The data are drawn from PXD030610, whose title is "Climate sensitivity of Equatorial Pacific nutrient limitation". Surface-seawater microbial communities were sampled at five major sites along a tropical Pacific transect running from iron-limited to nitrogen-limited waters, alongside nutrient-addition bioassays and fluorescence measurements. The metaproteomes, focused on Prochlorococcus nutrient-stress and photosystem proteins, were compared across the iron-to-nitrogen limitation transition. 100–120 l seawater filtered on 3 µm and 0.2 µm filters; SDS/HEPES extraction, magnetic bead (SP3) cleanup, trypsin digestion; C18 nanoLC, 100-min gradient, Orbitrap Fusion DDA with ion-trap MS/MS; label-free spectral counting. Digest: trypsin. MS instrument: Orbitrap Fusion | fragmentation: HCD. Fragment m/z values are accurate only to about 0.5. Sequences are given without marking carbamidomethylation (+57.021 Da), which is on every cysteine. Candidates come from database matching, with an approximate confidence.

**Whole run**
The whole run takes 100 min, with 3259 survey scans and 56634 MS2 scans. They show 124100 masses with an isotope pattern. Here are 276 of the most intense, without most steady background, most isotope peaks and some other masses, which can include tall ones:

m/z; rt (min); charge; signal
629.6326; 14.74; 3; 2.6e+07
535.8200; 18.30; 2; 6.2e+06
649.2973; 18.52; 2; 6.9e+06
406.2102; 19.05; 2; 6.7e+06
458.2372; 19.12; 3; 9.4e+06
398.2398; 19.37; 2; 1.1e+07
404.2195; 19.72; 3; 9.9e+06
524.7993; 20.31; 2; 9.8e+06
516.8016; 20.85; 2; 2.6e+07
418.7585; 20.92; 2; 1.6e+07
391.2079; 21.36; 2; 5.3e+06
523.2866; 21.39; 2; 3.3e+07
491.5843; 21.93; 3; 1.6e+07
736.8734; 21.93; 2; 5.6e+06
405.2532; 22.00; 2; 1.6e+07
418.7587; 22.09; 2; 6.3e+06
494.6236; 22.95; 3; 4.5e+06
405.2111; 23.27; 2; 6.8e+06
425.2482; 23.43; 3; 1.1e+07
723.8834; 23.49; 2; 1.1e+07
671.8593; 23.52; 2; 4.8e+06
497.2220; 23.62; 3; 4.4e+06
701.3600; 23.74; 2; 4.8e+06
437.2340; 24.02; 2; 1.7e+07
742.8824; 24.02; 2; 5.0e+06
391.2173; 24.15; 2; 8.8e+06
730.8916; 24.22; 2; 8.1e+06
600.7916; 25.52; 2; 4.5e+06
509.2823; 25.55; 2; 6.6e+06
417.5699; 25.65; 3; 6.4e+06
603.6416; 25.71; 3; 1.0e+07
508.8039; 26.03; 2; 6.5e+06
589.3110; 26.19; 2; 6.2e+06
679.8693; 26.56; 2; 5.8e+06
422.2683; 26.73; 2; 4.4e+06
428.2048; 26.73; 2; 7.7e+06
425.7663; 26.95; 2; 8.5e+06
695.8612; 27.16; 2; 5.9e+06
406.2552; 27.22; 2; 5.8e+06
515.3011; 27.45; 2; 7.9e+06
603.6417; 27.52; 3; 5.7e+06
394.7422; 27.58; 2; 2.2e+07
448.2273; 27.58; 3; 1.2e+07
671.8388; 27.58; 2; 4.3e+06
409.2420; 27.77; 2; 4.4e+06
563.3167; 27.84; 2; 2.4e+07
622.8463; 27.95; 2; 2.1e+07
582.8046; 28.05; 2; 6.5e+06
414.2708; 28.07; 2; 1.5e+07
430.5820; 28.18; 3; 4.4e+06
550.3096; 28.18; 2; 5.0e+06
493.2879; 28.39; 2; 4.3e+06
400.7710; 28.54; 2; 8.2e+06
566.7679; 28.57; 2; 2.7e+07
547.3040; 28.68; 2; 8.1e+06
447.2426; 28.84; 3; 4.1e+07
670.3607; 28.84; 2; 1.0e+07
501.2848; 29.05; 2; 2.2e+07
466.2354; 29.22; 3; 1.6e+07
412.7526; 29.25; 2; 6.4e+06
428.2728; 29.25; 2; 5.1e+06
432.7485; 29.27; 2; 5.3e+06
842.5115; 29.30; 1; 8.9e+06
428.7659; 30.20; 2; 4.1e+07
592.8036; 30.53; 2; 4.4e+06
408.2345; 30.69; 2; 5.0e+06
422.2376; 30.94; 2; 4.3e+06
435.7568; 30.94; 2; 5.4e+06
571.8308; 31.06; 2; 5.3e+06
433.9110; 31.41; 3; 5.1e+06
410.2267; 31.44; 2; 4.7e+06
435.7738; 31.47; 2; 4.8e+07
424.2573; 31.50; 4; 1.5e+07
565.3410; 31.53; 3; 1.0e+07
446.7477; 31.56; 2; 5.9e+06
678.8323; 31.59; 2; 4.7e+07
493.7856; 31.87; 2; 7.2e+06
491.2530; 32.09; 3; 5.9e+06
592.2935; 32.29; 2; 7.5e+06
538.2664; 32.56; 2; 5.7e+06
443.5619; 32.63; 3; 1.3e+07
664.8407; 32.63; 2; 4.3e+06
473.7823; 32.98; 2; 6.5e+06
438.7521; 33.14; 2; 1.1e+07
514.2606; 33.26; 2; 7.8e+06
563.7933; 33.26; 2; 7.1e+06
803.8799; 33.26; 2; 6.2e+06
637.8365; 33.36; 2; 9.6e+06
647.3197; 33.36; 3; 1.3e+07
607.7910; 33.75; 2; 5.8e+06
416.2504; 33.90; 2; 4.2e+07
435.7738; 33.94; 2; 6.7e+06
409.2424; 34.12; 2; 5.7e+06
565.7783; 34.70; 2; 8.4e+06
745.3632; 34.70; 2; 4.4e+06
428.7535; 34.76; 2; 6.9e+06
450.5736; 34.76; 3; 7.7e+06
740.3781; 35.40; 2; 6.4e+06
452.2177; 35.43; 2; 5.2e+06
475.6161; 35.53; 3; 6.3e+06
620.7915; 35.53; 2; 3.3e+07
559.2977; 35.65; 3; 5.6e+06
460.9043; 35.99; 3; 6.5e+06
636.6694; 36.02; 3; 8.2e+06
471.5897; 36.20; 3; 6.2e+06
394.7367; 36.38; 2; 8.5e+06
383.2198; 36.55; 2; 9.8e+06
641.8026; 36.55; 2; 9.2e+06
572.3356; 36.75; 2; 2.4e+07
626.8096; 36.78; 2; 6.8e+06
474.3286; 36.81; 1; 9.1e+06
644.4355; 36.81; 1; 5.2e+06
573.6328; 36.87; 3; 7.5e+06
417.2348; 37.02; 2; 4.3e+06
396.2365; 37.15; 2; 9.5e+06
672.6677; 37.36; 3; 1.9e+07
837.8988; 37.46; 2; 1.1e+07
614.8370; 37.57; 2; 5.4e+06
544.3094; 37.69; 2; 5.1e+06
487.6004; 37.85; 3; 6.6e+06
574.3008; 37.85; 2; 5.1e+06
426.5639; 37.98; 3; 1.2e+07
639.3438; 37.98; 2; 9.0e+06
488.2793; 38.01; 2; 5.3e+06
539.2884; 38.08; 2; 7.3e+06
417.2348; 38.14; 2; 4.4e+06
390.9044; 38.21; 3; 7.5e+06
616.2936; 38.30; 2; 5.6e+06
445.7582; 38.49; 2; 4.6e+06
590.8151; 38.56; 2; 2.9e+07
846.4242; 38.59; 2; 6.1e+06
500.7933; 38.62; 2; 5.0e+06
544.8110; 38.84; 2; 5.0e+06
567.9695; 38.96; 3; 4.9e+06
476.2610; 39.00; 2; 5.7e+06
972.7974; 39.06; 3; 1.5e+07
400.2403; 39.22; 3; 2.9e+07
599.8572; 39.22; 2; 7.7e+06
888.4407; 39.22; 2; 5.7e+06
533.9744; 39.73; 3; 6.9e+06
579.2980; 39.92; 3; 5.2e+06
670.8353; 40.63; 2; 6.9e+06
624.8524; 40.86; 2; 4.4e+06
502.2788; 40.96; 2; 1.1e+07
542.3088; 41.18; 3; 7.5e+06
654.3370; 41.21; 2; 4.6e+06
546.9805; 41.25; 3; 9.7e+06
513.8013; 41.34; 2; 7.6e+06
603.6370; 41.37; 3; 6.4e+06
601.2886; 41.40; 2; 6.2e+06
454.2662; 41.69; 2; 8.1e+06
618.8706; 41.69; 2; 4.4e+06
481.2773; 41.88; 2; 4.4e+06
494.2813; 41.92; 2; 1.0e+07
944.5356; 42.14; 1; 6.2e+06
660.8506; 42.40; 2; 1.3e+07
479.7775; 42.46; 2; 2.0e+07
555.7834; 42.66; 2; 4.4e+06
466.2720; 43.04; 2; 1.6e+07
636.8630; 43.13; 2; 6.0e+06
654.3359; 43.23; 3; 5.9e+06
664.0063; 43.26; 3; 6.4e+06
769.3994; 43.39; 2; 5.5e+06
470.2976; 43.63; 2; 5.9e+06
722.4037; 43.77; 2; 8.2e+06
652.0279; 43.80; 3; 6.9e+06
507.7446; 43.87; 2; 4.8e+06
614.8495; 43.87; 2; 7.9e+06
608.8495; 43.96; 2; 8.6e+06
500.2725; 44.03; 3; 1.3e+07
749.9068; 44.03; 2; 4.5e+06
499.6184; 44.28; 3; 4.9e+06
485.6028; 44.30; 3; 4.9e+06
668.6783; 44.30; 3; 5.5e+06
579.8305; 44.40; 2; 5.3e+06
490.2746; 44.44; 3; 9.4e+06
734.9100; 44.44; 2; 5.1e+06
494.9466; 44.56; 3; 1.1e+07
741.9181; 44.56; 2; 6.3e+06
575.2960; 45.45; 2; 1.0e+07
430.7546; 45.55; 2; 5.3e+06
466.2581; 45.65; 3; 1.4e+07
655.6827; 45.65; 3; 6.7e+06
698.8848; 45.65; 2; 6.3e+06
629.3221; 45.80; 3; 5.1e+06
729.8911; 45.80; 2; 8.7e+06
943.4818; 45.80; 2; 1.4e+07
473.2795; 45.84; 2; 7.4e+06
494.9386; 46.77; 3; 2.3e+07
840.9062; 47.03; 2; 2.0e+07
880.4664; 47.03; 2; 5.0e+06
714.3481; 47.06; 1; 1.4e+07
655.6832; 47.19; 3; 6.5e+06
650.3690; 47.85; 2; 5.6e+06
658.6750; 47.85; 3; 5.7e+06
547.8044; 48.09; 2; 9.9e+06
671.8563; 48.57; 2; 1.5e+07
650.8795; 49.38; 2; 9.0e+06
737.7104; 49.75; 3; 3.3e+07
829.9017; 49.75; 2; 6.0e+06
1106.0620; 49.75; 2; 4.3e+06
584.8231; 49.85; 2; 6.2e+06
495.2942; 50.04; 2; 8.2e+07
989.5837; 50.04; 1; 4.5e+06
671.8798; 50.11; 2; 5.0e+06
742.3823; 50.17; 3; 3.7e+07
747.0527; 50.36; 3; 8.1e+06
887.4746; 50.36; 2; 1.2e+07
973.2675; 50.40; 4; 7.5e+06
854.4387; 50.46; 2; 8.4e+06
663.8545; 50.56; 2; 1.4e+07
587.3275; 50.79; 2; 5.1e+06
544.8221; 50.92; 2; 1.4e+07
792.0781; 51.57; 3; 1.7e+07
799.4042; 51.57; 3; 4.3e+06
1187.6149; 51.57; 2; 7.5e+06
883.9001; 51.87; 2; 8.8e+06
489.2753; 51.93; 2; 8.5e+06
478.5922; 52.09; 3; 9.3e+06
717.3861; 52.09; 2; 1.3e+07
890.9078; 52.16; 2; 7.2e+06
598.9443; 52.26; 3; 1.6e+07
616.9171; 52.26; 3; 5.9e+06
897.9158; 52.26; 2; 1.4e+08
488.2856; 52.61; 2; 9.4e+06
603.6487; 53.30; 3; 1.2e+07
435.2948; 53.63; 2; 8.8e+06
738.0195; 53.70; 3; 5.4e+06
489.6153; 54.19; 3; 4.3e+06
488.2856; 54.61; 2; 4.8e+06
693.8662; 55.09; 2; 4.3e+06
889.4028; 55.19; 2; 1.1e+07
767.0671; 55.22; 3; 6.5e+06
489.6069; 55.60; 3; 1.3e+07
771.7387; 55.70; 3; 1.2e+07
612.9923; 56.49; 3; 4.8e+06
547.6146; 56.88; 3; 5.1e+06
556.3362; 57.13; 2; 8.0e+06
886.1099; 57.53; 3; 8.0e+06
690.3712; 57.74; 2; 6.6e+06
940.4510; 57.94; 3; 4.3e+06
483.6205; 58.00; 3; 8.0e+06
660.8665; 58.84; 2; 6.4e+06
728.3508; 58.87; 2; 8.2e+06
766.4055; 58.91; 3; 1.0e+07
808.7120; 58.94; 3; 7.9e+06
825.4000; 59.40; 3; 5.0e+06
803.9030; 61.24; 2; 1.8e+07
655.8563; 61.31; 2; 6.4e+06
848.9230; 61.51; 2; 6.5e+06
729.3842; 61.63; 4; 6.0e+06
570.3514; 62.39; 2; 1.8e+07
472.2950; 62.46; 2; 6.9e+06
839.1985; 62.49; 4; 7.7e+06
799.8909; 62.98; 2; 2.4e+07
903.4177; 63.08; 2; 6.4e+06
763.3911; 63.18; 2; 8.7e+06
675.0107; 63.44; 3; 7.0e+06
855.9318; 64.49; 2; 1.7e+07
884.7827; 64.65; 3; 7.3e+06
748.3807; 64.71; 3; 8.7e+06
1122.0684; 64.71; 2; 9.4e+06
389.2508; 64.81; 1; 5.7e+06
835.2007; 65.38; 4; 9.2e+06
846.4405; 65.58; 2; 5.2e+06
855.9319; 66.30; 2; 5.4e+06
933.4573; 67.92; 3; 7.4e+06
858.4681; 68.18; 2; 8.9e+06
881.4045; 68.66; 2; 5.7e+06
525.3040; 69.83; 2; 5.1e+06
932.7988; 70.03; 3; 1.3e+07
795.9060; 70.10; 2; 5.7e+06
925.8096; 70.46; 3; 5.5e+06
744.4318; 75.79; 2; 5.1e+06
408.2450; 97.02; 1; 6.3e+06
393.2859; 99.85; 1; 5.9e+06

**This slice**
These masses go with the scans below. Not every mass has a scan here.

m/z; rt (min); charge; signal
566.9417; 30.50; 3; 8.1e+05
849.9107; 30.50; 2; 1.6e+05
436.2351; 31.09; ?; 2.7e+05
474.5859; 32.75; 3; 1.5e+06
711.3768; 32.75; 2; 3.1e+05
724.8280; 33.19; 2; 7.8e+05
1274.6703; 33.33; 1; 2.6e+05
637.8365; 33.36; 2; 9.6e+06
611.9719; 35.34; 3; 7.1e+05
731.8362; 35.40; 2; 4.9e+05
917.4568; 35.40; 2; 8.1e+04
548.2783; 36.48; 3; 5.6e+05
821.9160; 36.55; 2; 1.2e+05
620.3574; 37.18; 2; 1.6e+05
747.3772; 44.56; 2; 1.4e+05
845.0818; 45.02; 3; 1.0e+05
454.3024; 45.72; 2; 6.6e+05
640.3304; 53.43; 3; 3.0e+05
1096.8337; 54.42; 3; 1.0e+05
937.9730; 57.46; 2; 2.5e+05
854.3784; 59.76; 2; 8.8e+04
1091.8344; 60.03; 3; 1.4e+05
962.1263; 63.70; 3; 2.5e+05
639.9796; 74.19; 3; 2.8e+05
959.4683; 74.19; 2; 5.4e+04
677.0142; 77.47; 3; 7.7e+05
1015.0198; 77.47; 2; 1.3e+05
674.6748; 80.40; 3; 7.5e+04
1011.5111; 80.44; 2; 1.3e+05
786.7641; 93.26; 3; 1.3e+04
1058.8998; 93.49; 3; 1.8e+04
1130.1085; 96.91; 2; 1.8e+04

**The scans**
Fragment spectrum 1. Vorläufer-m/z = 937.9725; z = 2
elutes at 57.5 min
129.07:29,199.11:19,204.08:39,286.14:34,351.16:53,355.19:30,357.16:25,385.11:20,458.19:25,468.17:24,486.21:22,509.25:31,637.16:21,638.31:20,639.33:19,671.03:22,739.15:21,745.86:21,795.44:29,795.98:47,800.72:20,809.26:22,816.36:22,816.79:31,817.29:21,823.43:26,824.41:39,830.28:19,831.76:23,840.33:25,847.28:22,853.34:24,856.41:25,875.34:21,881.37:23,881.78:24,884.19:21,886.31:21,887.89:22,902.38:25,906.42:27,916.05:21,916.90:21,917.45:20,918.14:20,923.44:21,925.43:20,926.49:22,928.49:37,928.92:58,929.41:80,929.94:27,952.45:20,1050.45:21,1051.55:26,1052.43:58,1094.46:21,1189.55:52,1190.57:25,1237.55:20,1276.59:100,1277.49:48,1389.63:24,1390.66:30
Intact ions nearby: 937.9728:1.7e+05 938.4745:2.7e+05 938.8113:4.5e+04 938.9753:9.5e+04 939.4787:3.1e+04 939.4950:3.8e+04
Matched peaks: no assignments
Call: not identified

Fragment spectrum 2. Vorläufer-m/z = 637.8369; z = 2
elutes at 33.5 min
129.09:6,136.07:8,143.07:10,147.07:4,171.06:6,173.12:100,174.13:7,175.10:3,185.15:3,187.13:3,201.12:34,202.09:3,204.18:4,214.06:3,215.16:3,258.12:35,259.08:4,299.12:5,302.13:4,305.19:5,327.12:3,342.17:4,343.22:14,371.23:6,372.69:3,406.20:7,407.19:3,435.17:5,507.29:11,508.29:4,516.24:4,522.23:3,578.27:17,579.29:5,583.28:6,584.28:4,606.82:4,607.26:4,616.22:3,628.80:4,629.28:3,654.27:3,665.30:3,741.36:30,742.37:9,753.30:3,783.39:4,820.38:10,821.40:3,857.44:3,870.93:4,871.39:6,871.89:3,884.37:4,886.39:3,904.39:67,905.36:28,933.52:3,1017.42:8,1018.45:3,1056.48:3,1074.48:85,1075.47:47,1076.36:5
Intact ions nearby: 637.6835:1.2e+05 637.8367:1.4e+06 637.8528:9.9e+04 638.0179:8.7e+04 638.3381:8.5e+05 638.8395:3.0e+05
Matched peaks:
147.07,y1 +K
204.18,y2 +G
305.19,y3 +T
406.20,y4 +T
507.29,y5 +T
578.27,y6 +A
741.36,y7 +Y
904.39,y8 +Y
1017.42,y9 +I
1074.48,y10 +G
201.12,b2 +TV
258.12,b3 +G
371.23,b4 +I
129.09,y1-H2O
187.13,y2-NH3
886.39,y8-H2O
1056.48,y10-H2O
516.24,b5-H2O
173.12,a2
343.22,a4
628.80,parent-H2O²⁺
136.07,immonium Y
508.29,y5 M+1
579.29,y6 M+1
742.37,y7 M+1
905.36,y8 M+1
1018.45,y9 M+1
1075.47,y10 M+1
Call: TVGIYYATTTGK
Posterior probability: 0.99

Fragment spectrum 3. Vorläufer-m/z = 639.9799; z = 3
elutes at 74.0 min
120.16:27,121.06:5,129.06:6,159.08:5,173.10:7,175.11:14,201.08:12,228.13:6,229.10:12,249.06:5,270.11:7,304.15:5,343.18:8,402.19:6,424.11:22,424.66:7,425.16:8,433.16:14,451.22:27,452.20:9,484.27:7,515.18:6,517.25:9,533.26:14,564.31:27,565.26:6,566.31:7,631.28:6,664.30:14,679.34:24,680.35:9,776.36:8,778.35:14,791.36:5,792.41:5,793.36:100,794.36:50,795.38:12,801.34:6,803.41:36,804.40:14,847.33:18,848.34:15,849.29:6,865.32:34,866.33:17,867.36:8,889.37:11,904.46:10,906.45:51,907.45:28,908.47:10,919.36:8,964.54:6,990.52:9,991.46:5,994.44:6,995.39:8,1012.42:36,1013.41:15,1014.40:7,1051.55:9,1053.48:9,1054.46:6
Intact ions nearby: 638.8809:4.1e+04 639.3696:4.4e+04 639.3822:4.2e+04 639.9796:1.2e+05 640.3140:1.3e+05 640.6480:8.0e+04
Matched peaks:
175.11,y1 +R
304.15,y2 +E
451.22,y3 +F
564.31,y4 +I
679.34,y5 +D
793.36,y6 +N
906.45,y7 +I
1053.48,y8 +F
533.26,b5
664.30,b6 +M
778.35,b7 +N
865.32,b8 +S
1012.42,b9 +F
776.36,y6-NH3
889.37,y7-NH3
402.19,b4-H2O
515.18,b5-H2O
847.33,b8-H2O
424.11,b8-H2O²⁺
994.44,b9-H2O
995.39,b9-NH3
433.16,b8²⁺ or y3-H2O
120.16,immonium F
452.20,y3 M+1
565.26,y4 M+1
680.35,y5 M+1
794.36,y6 M+1
866.33,b8 M+1
907.45,y7 M+1
1013.41,b9 M+1
1054.46,y8 M+1
Call: KGM(ox)SIMNSFINDIFER
Posterior probability: 0.90
Close rivals: KGMSIM(ox)NSFINDIFER [0.10]
Positional isomers that this scan does not fully resolve.

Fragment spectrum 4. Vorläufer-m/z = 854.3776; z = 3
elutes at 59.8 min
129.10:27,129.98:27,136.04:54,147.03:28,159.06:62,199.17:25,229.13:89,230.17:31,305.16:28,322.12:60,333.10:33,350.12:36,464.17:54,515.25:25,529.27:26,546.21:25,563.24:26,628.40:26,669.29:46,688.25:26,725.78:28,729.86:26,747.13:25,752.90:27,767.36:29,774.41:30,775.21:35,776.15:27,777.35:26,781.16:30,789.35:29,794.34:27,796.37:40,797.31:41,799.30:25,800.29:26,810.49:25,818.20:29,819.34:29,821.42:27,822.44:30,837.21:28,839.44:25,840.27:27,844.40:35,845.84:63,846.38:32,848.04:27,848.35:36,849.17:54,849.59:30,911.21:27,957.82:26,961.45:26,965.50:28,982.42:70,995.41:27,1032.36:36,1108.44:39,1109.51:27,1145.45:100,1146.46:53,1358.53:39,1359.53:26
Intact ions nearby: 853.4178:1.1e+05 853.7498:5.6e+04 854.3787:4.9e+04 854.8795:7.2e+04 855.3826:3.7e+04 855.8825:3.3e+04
Matched peaks:
965.50,y9
563.24,y10²⁺ +C
846.38,y15²⁺
797.31,b7
669.29,b12²⁺
957.82,b17²⁺
199.17,b2-NH3
848.04,parent-H2O³⁺
136.04,immonium Y
Call: KSPM(ox)TVHAHCDGPCGVYDPASTR selected as M+2
Posterior probability: 0.50
Close rivals: EVYATEM(ox)AVTGPSEEMPAEGMSAR selected as M+2 [0.15]
Different peptides fit this precursor.

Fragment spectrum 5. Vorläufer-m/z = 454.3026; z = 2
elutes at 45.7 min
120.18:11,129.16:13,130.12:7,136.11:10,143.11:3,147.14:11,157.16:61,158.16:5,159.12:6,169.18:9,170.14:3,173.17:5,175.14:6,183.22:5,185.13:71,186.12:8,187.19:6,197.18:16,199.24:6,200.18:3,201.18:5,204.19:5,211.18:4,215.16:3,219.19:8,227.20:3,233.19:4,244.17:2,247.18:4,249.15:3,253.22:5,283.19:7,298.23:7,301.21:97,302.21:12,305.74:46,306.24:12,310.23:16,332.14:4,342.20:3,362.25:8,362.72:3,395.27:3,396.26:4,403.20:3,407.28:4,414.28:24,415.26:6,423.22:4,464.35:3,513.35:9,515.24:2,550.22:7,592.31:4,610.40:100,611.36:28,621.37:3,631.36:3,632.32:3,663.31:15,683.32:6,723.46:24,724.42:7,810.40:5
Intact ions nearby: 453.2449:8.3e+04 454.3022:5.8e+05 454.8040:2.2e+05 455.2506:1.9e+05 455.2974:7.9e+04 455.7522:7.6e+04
Matched peaks:
147.14,y1 +K
204.19,y2 +G
301.21,y3 +P
414.28,y4 +L
513.35,y5 +V
610.40,y6 +P
305.74,y6²⁺
723.46,y7 +I
362.25,y7²⁺
185.13,b2 +AI
298.23,b3 +I
395.27,b4 +P
129.16,y1-H2O
283.19,y3-H2O
396.26,y4-H2O
157.16,a2
415.26,y4 M+1
611.36,y6 M+1
724.42,y7 M+1
Call: AIIPVLPGK
Posterior probability: 0.99

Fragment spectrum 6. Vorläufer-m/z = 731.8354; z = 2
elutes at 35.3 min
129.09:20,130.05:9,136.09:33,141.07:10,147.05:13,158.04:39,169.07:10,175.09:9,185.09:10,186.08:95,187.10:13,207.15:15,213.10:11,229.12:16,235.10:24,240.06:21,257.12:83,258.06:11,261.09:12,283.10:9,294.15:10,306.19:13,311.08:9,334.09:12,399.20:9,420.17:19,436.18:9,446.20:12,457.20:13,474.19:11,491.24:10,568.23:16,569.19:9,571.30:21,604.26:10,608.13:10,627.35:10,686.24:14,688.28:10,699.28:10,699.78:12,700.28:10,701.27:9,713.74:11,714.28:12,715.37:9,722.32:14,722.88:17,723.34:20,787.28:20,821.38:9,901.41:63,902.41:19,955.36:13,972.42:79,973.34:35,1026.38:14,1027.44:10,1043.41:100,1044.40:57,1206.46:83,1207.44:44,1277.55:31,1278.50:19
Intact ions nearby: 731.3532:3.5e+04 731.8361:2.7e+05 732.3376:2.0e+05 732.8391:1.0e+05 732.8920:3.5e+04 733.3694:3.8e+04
Matched peaks: no assignments
Call: not identified

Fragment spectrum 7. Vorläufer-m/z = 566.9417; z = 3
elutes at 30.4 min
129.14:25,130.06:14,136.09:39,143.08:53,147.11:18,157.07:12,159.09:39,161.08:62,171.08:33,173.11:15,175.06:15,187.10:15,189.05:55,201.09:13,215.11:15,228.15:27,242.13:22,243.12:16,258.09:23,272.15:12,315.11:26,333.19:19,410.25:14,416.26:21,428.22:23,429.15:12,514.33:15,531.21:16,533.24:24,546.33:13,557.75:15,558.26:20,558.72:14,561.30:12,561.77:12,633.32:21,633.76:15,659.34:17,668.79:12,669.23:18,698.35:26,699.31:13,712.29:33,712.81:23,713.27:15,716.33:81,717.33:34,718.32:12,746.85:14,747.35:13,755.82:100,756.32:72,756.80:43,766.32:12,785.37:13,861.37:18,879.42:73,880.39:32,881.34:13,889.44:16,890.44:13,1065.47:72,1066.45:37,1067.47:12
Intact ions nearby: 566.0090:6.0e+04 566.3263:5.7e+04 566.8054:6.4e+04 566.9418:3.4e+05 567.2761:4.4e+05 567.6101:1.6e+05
Matched peaks:
175.06,y2 +GV
272.15,y3 +P
514.33,y5 +NQ
716.33,y7 +SD
879.42,y8 +Y
258.09,b2 +KE
157.07,y2-H2O
561.30,parent-H2O³⁺
136.09,immonium Y
717.33,y7 M+1
880.39,y8 M+1
Call: KEQVFSTYSDNQPGV
Posterior probability: 0.98

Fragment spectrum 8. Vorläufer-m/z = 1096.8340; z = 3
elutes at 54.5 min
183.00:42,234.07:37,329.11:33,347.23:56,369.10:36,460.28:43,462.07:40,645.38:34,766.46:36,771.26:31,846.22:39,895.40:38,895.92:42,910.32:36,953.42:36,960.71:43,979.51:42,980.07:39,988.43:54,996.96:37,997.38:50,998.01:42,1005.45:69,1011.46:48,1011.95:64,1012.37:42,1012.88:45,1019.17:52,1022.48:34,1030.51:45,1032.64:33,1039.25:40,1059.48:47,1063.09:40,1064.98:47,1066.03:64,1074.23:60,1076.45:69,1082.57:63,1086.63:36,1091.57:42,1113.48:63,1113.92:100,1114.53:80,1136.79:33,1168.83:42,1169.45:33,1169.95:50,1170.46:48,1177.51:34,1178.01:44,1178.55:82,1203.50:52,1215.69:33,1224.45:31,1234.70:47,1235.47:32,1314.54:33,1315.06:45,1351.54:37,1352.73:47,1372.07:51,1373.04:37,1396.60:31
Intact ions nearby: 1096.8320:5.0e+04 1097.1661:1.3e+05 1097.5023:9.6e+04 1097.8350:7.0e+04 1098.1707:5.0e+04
Matched peaks:
234.07,y2 +SK
347.23,y3 +I
460.28,y4 +L
1022.48,y10
895.92,y19²⁺
1011.95,y21²⁺ +TM
1113.92,y23²⁺ +GF
1314.54,y26²⁺ +CLQ
1372.07,y27²⁺ +D
998.01,b18²⁺
1177.51,b23²⁺ or y24²⁺
Call: EAEGCDCLQGFTMTHSLGGGTGSGM(ox)GTLLISK
Posterior probability: 0.90

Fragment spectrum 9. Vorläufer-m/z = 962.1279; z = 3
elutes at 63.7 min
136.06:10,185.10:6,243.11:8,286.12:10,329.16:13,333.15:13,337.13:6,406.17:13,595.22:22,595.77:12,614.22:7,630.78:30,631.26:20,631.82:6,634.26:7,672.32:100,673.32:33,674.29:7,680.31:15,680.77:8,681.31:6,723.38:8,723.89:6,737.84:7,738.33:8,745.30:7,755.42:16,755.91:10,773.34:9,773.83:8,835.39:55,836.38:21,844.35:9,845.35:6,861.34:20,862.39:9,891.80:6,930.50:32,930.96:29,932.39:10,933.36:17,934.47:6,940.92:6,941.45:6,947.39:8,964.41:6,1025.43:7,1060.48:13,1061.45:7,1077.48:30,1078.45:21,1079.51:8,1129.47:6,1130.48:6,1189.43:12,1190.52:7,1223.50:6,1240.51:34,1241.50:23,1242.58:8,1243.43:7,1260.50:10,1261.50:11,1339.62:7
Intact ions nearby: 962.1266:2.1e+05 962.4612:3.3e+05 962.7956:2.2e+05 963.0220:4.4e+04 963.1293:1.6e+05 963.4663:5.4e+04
Matched peaks:
333.15,y3 +TGR
672.32,y7
835.39,y8 +Y
1077.48,y10 +NQ
1240.51,y11 +Y
1339.62,y12 +V
185.10,b2 +LA
634.26,b6
861.34,b8 +QV
932.39,b9 +A
1060.48,b10 +Q
1189.43,b11 +E
595.22,b11²⁺
1260.50,b12 +A
630.78,b12²⁺
680.31,b13²⁺ +V
737.84,b14²⁺ +D
773.34,b15²⁺ +A
1025.43,b19²⁺
1223.50,y11-NH3
745.30,b7-NH3
844.35,b8-NH3
136.06,immonium Y
673.32,y7 M+1
836.38,y8 M+1
862.39,b8 M+1
1061.45,b10 M+1
1078.45,y10 M+1
1190.52,b11 M+1
1241.50,y11 M+1
Call: LAGNYDQVAQEAVDAVYNQYPNGATGR
Posterior probability: 0.99

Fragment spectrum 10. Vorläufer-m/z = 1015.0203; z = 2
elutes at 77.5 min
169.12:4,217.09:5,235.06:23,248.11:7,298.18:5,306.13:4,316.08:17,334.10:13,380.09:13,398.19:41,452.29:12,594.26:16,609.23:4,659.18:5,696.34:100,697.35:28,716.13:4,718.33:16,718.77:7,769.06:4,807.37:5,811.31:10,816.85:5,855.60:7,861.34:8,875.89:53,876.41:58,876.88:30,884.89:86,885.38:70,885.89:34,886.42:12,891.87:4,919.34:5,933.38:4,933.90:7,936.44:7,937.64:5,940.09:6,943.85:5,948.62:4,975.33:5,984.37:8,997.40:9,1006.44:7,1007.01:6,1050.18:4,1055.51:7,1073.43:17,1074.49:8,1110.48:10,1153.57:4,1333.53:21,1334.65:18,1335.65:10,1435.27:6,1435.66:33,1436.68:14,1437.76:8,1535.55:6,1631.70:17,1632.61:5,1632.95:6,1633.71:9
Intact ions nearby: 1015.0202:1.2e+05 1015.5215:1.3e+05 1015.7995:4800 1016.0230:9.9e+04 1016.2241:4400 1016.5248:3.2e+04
Matched peaks:
248.11,y2 +TK
452.29,y4 +GF
696.34,y6 +PF
811.31,y7 +D
997.40,y8 +W
1110.48,y9 +L
1435.66,y12 +PLD
718.33,y12²⁺
1631.70,y14 +PV
884.89,y15²⁺ +H
933.38,y16²⁺ +P
398.19,b3 +YPH
594.26,b5 +PV
919.34,b8 +PLD
1333.53,b11 +LWD
807.37,y14-H2O²⁺
875.89,y15-H2O²⁺
380.09,b3-H2O
697.35,y6 M+1
1334.65,b11 M+1
1436.68,y12 M+1
1632.61,y14 M+1
Call: YPHPVPLDLWDPFGFTK
Posterior probability: 0.99

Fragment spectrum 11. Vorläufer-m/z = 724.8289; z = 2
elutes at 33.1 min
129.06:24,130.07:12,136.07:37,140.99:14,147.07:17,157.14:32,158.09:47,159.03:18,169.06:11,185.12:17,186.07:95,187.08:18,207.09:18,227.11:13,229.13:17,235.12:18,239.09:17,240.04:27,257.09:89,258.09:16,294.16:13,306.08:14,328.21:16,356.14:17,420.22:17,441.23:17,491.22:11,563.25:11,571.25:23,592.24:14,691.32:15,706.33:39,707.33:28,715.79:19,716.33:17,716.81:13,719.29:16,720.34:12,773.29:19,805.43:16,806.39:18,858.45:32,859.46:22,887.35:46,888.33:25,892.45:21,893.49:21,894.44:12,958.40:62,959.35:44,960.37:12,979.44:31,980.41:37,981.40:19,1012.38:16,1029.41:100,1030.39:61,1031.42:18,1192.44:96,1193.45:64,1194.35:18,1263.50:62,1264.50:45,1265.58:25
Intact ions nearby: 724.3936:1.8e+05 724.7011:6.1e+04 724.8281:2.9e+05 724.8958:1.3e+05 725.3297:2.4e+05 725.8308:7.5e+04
Matched peaks:
147.07,y1 +K
294.16,y2 +F
571.25,y4 +NY
773.29,y6 +SD
887.35,y7 +N
958.40,y8 +A
1029.41,y9 +A
1192.44,y10 +Y
1263.50,y11 +A
186.07,b2 +NA
257.09,b3 +A
420.22,b4 +Y
491.22,b5 +A
129.06,y1-H2O
1012.38,y9-NH3
169.06,b2-NH3
239.09,b3-H2O
240.04,b3-NH3
158.09,a2
229.13,a3
715.79,parent-H2O²⁺
136.07,immonium Y
888.33,y7 M+1
959.35,y8 M+1
1030.39,y9 M+1
1193.45,y10 M+1
1264.50,y11 M+1
Call: NAAYAANSDNYFK
Posterior probability: 0.99

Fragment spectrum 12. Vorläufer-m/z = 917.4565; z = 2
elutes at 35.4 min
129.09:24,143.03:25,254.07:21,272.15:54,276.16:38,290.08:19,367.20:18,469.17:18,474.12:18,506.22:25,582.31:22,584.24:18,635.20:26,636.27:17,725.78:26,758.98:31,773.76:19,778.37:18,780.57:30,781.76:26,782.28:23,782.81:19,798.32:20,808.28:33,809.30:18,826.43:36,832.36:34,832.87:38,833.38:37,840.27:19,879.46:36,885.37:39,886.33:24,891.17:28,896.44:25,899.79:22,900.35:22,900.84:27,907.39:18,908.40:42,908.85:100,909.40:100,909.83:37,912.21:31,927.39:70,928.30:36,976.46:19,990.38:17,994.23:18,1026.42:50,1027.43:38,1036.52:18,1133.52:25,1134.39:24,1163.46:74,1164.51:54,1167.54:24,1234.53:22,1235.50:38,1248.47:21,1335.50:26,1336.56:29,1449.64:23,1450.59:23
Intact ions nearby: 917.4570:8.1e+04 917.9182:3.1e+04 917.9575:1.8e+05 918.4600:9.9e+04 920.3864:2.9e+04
Matched peaks: no assignments
Call: no peptide assigned

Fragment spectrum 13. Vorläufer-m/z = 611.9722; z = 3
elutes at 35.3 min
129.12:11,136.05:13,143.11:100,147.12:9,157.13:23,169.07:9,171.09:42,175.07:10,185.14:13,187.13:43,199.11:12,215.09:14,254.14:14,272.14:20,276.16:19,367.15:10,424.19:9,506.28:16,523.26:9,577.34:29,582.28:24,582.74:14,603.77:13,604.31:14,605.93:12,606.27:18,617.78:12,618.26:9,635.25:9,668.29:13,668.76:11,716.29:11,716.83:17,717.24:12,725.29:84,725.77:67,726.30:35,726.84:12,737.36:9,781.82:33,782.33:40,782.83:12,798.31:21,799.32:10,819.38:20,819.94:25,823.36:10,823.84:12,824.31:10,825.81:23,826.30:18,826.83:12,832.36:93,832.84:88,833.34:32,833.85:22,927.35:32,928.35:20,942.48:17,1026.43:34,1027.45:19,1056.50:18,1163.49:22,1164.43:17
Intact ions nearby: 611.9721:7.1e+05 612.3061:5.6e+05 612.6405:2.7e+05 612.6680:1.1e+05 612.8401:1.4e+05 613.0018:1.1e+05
Matched peaks: no assignments
Call: not identified

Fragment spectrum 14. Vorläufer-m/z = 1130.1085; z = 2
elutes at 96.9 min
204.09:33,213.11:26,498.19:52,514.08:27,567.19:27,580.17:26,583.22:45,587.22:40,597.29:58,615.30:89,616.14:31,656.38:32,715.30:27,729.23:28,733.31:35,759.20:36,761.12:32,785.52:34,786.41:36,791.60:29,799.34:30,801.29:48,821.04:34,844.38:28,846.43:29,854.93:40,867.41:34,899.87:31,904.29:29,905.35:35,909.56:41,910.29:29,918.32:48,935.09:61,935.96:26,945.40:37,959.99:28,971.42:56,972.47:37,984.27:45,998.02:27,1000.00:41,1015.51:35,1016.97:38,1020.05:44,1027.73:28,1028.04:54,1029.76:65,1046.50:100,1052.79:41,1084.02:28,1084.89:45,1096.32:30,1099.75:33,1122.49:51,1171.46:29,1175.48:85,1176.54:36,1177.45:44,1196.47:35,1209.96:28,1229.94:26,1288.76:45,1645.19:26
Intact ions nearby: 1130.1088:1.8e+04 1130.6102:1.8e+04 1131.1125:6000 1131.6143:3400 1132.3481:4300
Matched peaks:
204.09,y2 +GK
733.31,y7
945.40,y9 +IV
1046.50,y10 +T
1175.48,y11 +E
1288.76,y12 +I
615.30,b6
971.42,b10
514.08,y5-NH3
715.30,y7-H2O
498.19,b5-H2O
597.29,b6-H2O
616.14,b6 M+1
972.47,b10 M+1
1176.54,y11 M+1
Call: TDVSLVVDAAIETIVDSVVEGK
Posterior probability: 0.90

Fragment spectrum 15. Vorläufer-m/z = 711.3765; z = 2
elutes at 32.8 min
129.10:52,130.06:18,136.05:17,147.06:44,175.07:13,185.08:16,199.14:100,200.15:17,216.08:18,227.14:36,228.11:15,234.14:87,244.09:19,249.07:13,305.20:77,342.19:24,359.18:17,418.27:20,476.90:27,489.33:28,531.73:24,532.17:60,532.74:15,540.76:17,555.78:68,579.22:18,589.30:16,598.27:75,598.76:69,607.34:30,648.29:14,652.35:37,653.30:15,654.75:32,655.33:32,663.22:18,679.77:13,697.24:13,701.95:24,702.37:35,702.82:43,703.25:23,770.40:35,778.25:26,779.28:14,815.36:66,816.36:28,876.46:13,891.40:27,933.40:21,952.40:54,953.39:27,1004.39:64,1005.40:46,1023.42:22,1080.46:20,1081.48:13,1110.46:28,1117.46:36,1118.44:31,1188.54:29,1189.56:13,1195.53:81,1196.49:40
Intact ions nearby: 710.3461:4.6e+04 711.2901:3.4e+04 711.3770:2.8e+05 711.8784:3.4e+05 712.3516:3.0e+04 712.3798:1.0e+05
Matched peaks:
147.06,y1 +K
234.14,y2 +S
305.20,y3 +A
418.27,y4 +I
489.33,y5 +A
652.35,y6 +Y
815.36,y7 +Y
952.40,y8 +H
476.90,y8²⁺
1080.46,y9 +Q
540.76,y9²⁺
1195.53,y10 +D
598.27,y10²⁺
655.33,y11²⁺ +I
227.14,b2 +LI
342.19,b3 +D
607.34,b5 +QH
770.40,b6 +Y
933.40,b7 +Y
1004.39,b8 +A
1117.46,b9 +I
1188.54,b10 +A
129.10,y1-H2O
216.08,y2-H2O
589.30,b5-H2O
199.14,a2
579.22,a5
702.82,parent-H2O²⁺
136.05,immonium Y
653.30,y6 M+1
816.36,y7 M+1
953.39,y8 M+1
1005.40,b8 M+1
1081.48,y9 M+1
1118.44,b9 M+1
1189.56,b10 M+1
1196.49,y10 M+1
Call: LIDQHYYAIASK
Posterior probability: 0.99

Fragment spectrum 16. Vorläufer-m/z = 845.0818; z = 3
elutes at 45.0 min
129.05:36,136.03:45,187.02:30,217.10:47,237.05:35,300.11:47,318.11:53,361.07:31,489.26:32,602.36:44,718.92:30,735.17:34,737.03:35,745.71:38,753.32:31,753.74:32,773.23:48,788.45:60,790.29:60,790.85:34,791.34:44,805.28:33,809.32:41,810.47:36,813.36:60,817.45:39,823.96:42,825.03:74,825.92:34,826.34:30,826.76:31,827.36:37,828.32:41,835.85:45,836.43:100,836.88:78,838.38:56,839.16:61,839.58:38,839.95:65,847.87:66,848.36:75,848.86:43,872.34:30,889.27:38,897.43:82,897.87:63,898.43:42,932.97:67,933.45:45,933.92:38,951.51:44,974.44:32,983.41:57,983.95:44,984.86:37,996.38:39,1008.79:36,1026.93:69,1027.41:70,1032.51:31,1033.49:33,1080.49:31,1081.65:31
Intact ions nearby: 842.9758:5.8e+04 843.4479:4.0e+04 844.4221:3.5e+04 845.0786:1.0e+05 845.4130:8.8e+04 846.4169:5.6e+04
Matched peaks:
361.07,y3 +GER
489.26,y4 +Q
602.36,y5 +L
838.38,y7 +HV
951.51,y8 +I
1080.49,y9 +E
790.29,y14²⁺
847.87,y15²⁺ +D
897.43,y16²⁺ +V
932.97,y17²⁺ +A
983.95,y18²⁺ +T
1026.93,y19²⁺ +S
217.10,b2 +SE
318.11,b3 +T
136.03,immonium Y
Call: SETYSTAVDGQTNVEIHVLQGER
Posterior probability: 0.99

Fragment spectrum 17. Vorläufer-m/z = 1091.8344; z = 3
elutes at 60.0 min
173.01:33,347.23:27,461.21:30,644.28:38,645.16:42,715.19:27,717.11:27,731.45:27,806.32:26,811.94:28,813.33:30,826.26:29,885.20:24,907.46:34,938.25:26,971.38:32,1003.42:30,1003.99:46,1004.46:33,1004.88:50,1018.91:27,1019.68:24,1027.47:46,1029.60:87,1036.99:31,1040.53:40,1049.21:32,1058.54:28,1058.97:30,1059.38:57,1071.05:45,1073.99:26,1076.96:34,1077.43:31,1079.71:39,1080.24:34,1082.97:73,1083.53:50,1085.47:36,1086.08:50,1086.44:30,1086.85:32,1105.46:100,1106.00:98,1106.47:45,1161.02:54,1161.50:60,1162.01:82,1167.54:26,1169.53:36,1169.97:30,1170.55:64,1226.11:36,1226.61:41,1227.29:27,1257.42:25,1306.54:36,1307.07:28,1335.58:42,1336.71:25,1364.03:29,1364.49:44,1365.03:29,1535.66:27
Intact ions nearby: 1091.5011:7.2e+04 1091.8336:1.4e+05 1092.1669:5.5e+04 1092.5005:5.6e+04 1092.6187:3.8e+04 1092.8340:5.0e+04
Matched peaks:
347.23,y3 +ISK
731.45,y7
1335.58,y15
1535.66,y17 +SL
1003.99,y21²⁺
1076.96,y22²⁺ +F
1169.53,y24²⁺ +QG
1226.61,y25²⁺ +L
1306.54,y26²⁺ +C
1364.03,y27²⁺ +D
811.94,y25-H2O³⁺
1018.91,y30-H2O³⁺
173.01,a2
1105.46,b21²⁺ or y23²⁺
1085.47,parent-H2O³⁺
1336.71,y15 M+1
Call: EAEGCDCLQGFTMTHSLGGGTGSGMGTLLISK selected as M+1
Posterior probability: 0.85

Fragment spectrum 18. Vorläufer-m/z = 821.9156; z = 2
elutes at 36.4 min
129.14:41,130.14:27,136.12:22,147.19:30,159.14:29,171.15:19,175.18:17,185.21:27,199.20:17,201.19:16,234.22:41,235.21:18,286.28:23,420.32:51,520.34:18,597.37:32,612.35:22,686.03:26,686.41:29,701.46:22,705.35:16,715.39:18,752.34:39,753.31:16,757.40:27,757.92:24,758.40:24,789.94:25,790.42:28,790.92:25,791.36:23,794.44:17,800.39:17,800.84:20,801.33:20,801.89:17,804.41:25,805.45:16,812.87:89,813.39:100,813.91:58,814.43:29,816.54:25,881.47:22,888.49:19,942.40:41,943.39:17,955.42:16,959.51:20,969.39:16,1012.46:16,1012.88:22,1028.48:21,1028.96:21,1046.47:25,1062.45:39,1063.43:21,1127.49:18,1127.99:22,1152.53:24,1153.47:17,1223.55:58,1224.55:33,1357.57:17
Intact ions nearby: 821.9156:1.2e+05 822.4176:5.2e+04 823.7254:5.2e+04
Matched peaks:
147.19,y1 +K
234.22,y2 +S
420.32,y3 +W
701.46,y6 +PLA
959.51,y9 +GSN
1046.47,y10 +S
757.40,y14²⁺
286.28,b2 +ER
597.37,b5 +PVD
942.40,b9
520.34,b10²⁺ +P
1152.53,b11 +L
1223.55,b12 +A
612.35,b12²⁺
129.14,y1-H2O
813.39,parent-H2O²⁺
159.14,immonium W
943.39,b9 M+1
1153.47,b11 M+1
1224.55,b12 M+1
Call: ERPVDSGSNPLAWSK
Posterior probability: 0.99

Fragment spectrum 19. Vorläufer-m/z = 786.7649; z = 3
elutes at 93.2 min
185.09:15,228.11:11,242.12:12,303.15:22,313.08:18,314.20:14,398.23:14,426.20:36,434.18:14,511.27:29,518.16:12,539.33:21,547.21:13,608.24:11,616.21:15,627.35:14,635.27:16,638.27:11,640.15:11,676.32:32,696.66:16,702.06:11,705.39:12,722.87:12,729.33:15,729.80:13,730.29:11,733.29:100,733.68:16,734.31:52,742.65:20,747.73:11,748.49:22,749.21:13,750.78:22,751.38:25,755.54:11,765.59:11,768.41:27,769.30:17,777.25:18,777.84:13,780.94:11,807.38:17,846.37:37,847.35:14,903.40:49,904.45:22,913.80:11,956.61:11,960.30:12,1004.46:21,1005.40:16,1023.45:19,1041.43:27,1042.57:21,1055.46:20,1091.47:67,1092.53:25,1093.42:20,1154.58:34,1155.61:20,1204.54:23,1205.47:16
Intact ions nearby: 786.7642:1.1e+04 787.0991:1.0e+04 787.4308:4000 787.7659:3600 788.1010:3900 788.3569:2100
Matched peaks:
303.15,y3 +GAR
434.18,y4 +M
547.21,y5 +L
676.32,y6 +E
733.29,y7 +G
846.37,y8 +L
903.40,y9 +G
1004.46,y10 +T
1091.47,y11 +S
1204.54,y12 +I
185.09,b2 +AL
313.08,b4 +AG
426.20,b5 +L
539.33,b6 +L
1041.43,b11
1154.58,b12 +I
398.23,a5
511.27,a6
228.11,a3 or y2-H2O
1023.45,y20²⁺ or b11-H2O
780.94,parent-H2O³⁺
847.35,y8 M+1
904.45,y9 M+1
1005.40,y10 M+1
1042.57,b11 M+1
1155.61,b12 M+1
1205.47,y12 M+1
Call: ALAGLLSGETQIISTGLGELMGAR
Posterior probability: 0.99

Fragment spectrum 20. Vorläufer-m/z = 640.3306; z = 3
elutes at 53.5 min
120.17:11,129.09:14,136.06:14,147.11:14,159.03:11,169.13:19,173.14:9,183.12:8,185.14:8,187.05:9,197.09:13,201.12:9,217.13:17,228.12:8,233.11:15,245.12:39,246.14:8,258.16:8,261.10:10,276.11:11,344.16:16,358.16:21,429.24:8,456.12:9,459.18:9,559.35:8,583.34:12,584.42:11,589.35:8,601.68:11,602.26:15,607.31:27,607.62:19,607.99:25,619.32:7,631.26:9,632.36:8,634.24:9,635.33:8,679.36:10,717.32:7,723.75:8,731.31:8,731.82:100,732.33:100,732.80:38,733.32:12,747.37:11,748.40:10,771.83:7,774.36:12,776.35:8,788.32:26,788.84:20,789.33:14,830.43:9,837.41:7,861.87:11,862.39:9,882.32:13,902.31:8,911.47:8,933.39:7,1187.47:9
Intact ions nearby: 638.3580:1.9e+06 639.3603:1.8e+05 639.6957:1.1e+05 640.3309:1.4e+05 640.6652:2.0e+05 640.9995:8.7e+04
Matched peaks:
147.11,y1 +K
276.11,y2 +E
245.12,y4²⁺ +LV
774.36,y7 +GDN
911.47,y8 +H
732.33,y13²⁺
788.32,y14²⁺ +I
861.87,y15²⁺ +F
607.31,y16³⁺ +P
197.09,b2 +VP
344.16,b3 +F
129.09,y1-H2O
258.16,y2-H2O
358.16,y3-NH3
169.13,a2
429.24,a4
776.35,a7
456.12,y8²⁺ or y12³⁺
601.68,y11²⁺ or b11²⁺
120.17,immonium F
136.06,immonium Y
Call: VPFIPYSGFHGDNLVEK
Posterior probability: 0.99

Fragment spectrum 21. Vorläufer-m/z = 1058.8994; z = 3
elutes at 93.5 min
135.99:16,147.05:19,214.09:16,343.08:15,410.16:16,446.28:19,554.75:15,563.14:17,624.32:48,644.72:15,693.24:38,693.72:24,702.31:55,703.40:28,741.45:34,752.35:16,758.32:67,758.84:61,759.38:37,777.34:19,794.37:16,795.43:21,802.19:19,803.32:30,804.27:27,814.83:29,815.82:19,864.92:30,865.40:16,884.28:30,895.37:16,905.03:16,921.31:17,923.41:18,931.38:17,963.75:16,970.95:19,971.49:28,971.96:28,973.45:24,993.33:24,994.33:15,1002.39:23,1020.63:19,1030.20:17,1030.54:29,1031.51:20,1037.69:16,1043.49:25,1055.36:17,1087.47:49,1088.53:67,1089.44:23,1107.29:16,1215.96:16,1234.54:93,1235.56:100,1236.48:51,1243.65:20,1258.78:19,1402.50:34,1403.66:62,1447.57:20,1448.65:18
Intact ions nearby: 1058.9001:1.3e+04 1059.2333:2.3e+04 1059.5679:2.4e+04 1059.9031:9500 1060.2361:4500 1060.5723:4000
Matched peaks:
147.05,y1 +K
446.28,y4 +DAI
702.31,y7 +GQA
803.32,y8 +T
973.45,y10 +GL
1030.54,y11 +G
1087.47,y12 +G
1234.54,y13 +F
1447.57,y15 +NV
410.16,b4
624.32,b6 +TL
794.37,b8 +GL
923.41,b9 +E
1402.50,b13
758.32,b14²⁺ +I
814.83,b15²⁺ +L
864.92,b16²⁺ +V
921.31,b17²⁺ +N
971.49,b18²⁺ +V
777.34,b8-NH3
135.99,immonium Y
703.40,y7 M+1
1031.51,y11 M+1
1448.65,y15 M+1
Call: APLQTLGLENSYDILVNVFGGGLTGQADAIK
Posterior probability: 0.99

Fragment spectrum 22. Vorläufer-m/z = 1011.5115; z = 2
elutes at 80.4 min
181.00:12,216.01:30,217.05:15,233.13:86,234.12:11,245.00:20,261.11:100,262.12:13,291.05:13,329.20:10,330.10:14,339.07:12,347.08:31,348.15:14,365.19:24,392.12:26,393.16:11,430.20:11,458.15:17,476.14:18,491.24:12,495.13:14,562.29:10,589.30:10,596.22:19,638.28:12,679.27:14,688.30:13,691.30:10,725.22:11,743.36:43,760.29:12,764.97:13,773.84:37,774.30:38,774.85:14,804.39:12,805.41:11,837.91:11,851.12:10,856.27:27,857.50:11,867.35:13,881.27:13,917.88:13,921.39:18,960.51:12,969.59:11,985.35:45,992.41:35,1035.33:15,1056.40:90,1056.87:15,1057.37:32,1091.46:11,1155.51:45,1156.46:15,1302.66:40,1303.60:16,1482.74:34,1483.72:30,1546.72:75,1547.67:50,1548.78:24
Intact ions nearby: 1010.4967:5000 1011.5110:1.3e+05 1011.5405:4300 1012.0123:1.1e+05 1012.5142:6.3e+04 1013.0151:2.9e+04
Matched peaks:
291.05,y3 +SGK
495.13,y5 +GM(ox)
596.22,y6 +T
743.36,y7 +F
856.27,y8 +I
985.35,y9 +E
1056.40,y10 +A
1155.51,y11 +V
1302.66,y12 +F
1546.72,y14 +PF
774.30,y14²⁺
837.91,y15²⁺ +Q
261.11,b2 +FL
476.14,b4 +SQ
867.35,b7 +PFF
330.10,b3-H2O
458.15,b4-H2O
233.13,a2
725.22,y7-H2O or y13²⁺
1156.46,y11 M+1
1303.60,y12 M+1
1547.67,y14 M+1
Call: FLSQPFFVAEIFTGM(ox)SGK
Posterior probability: 0.99

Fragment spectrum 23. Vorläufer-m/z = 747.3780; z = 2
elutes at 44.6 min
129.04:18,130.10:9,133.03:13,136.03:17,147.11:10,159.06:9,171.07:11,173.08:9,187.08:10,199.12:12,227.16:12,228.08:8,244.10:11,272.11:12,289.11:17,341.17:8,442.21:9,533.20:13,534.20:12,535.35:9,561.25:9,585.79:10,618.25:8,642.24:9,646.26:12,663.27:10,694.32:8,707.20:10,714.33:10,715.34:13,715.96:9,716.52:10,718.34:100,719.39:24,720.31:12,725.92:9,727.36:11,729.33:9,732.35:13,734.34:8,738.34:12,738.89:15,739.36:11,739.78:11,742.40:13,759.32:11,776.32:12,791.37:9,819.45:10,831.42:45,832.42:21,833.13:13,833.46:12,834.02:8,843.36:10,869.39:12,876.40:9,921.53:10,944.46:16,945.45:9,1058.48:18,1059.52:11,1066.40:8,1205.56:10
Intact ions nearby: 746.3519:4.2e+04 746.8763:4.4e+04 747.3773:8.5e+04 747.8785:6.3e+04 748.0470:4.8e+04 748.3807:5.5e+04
Matched peaks:
147.11,y1 +K
534.20,y6
718.34,y8 +PS
831.42,y9 +I
944.46,y10 +I
1058.48,y11 +N
1205.56,y12 +F
129.04,b2 +GA
663.27,b6
776.32,b7 +I
272.11,y3-NH3
533.20,b5-NH3
646.26,b6-NH3
759.32,b7-NH3
289.11,y3 or b3
738.34,parent-H2O²⁺
719.39,y8 M+1
832.42,y9 M+1
945.45,y10 M+1
1059.52,y11 M+1
Call: GACFNIIPSSTGAAK
Posterior probability: 0.99

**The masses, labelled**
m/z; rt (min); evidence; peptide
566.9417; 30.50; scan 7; KEQVFSTYSDNQPGV
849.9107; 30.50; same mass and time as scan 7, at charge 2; KEQVFSTYSDNQPGV
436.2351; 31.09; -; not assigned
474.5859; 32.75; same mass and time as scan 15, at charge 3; LIDQHYYAIASK
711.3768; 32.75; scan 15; LIDQHYYAIASK
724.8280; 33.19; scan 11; NAAYAANSDNYFK
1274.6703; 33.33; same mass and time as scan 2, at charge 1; TVGIYYATTTGK
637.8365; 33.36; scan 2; TVGIYYATTTGK
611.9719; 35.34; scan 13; not assigned
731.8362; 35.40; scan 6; not assigned
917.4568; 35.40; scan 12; not assigned
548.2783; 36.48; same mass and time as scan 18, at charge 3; ERPVDSGSNPLAWSK
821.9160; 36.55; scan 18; ERPVDSGSNPLAWSK
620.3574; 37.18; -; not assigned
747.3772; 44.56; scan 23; GACFNIIPSSTGAAK
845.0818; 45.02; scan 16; SETYSTAVDGQTNVEIHVLQGER
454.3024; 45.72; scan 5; AIIPVLPGK
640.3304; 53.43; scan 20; VPFIPYSGFHGDNLVEK
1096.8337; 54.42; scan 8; EAEGCDCLQGFTMTHSLGGGTGSGM(ox)GTLLISK
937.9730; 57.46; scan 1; not assigned
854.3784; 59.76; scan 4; KSPM(ox)TVHAHCDGPCGVYDPASTR selected as M+2 (only a guess)
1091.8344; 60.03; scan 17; EAEGCDCLQGFTMTHSLGGGTGSGMGTLLISK selected as M+1
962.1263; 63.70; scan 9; LAGNYDQVAQEAVDAVYNQYPNGATGR
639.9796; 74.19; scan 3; KGM(ox)SIMNSFINDIFER (site uncertain)
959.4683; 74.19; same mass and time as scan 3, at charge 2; KGM(ox)SIMNSFINDIFER (site uncertain)
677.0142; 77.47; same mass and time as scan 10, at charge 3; YPHPVPLDLWDPFGFTK
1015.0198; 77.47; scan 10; YPHPVPLDLWDPFGFTK
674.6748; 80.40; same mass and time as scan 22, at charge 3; FLSQPFFVAEIFTGM(ox)SGK
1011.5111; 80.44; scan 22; FLSQPFFVAEIFTGM(ox)SGK
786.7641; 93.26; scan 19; ALAGLLSGETQIISTGLGELMGAR
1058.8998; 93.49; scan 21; APLQTLGLENSYDILVNVFGGGLTGQADAIK
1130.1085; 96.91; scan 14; TDVSLVVDAAIETIVDSVVEGK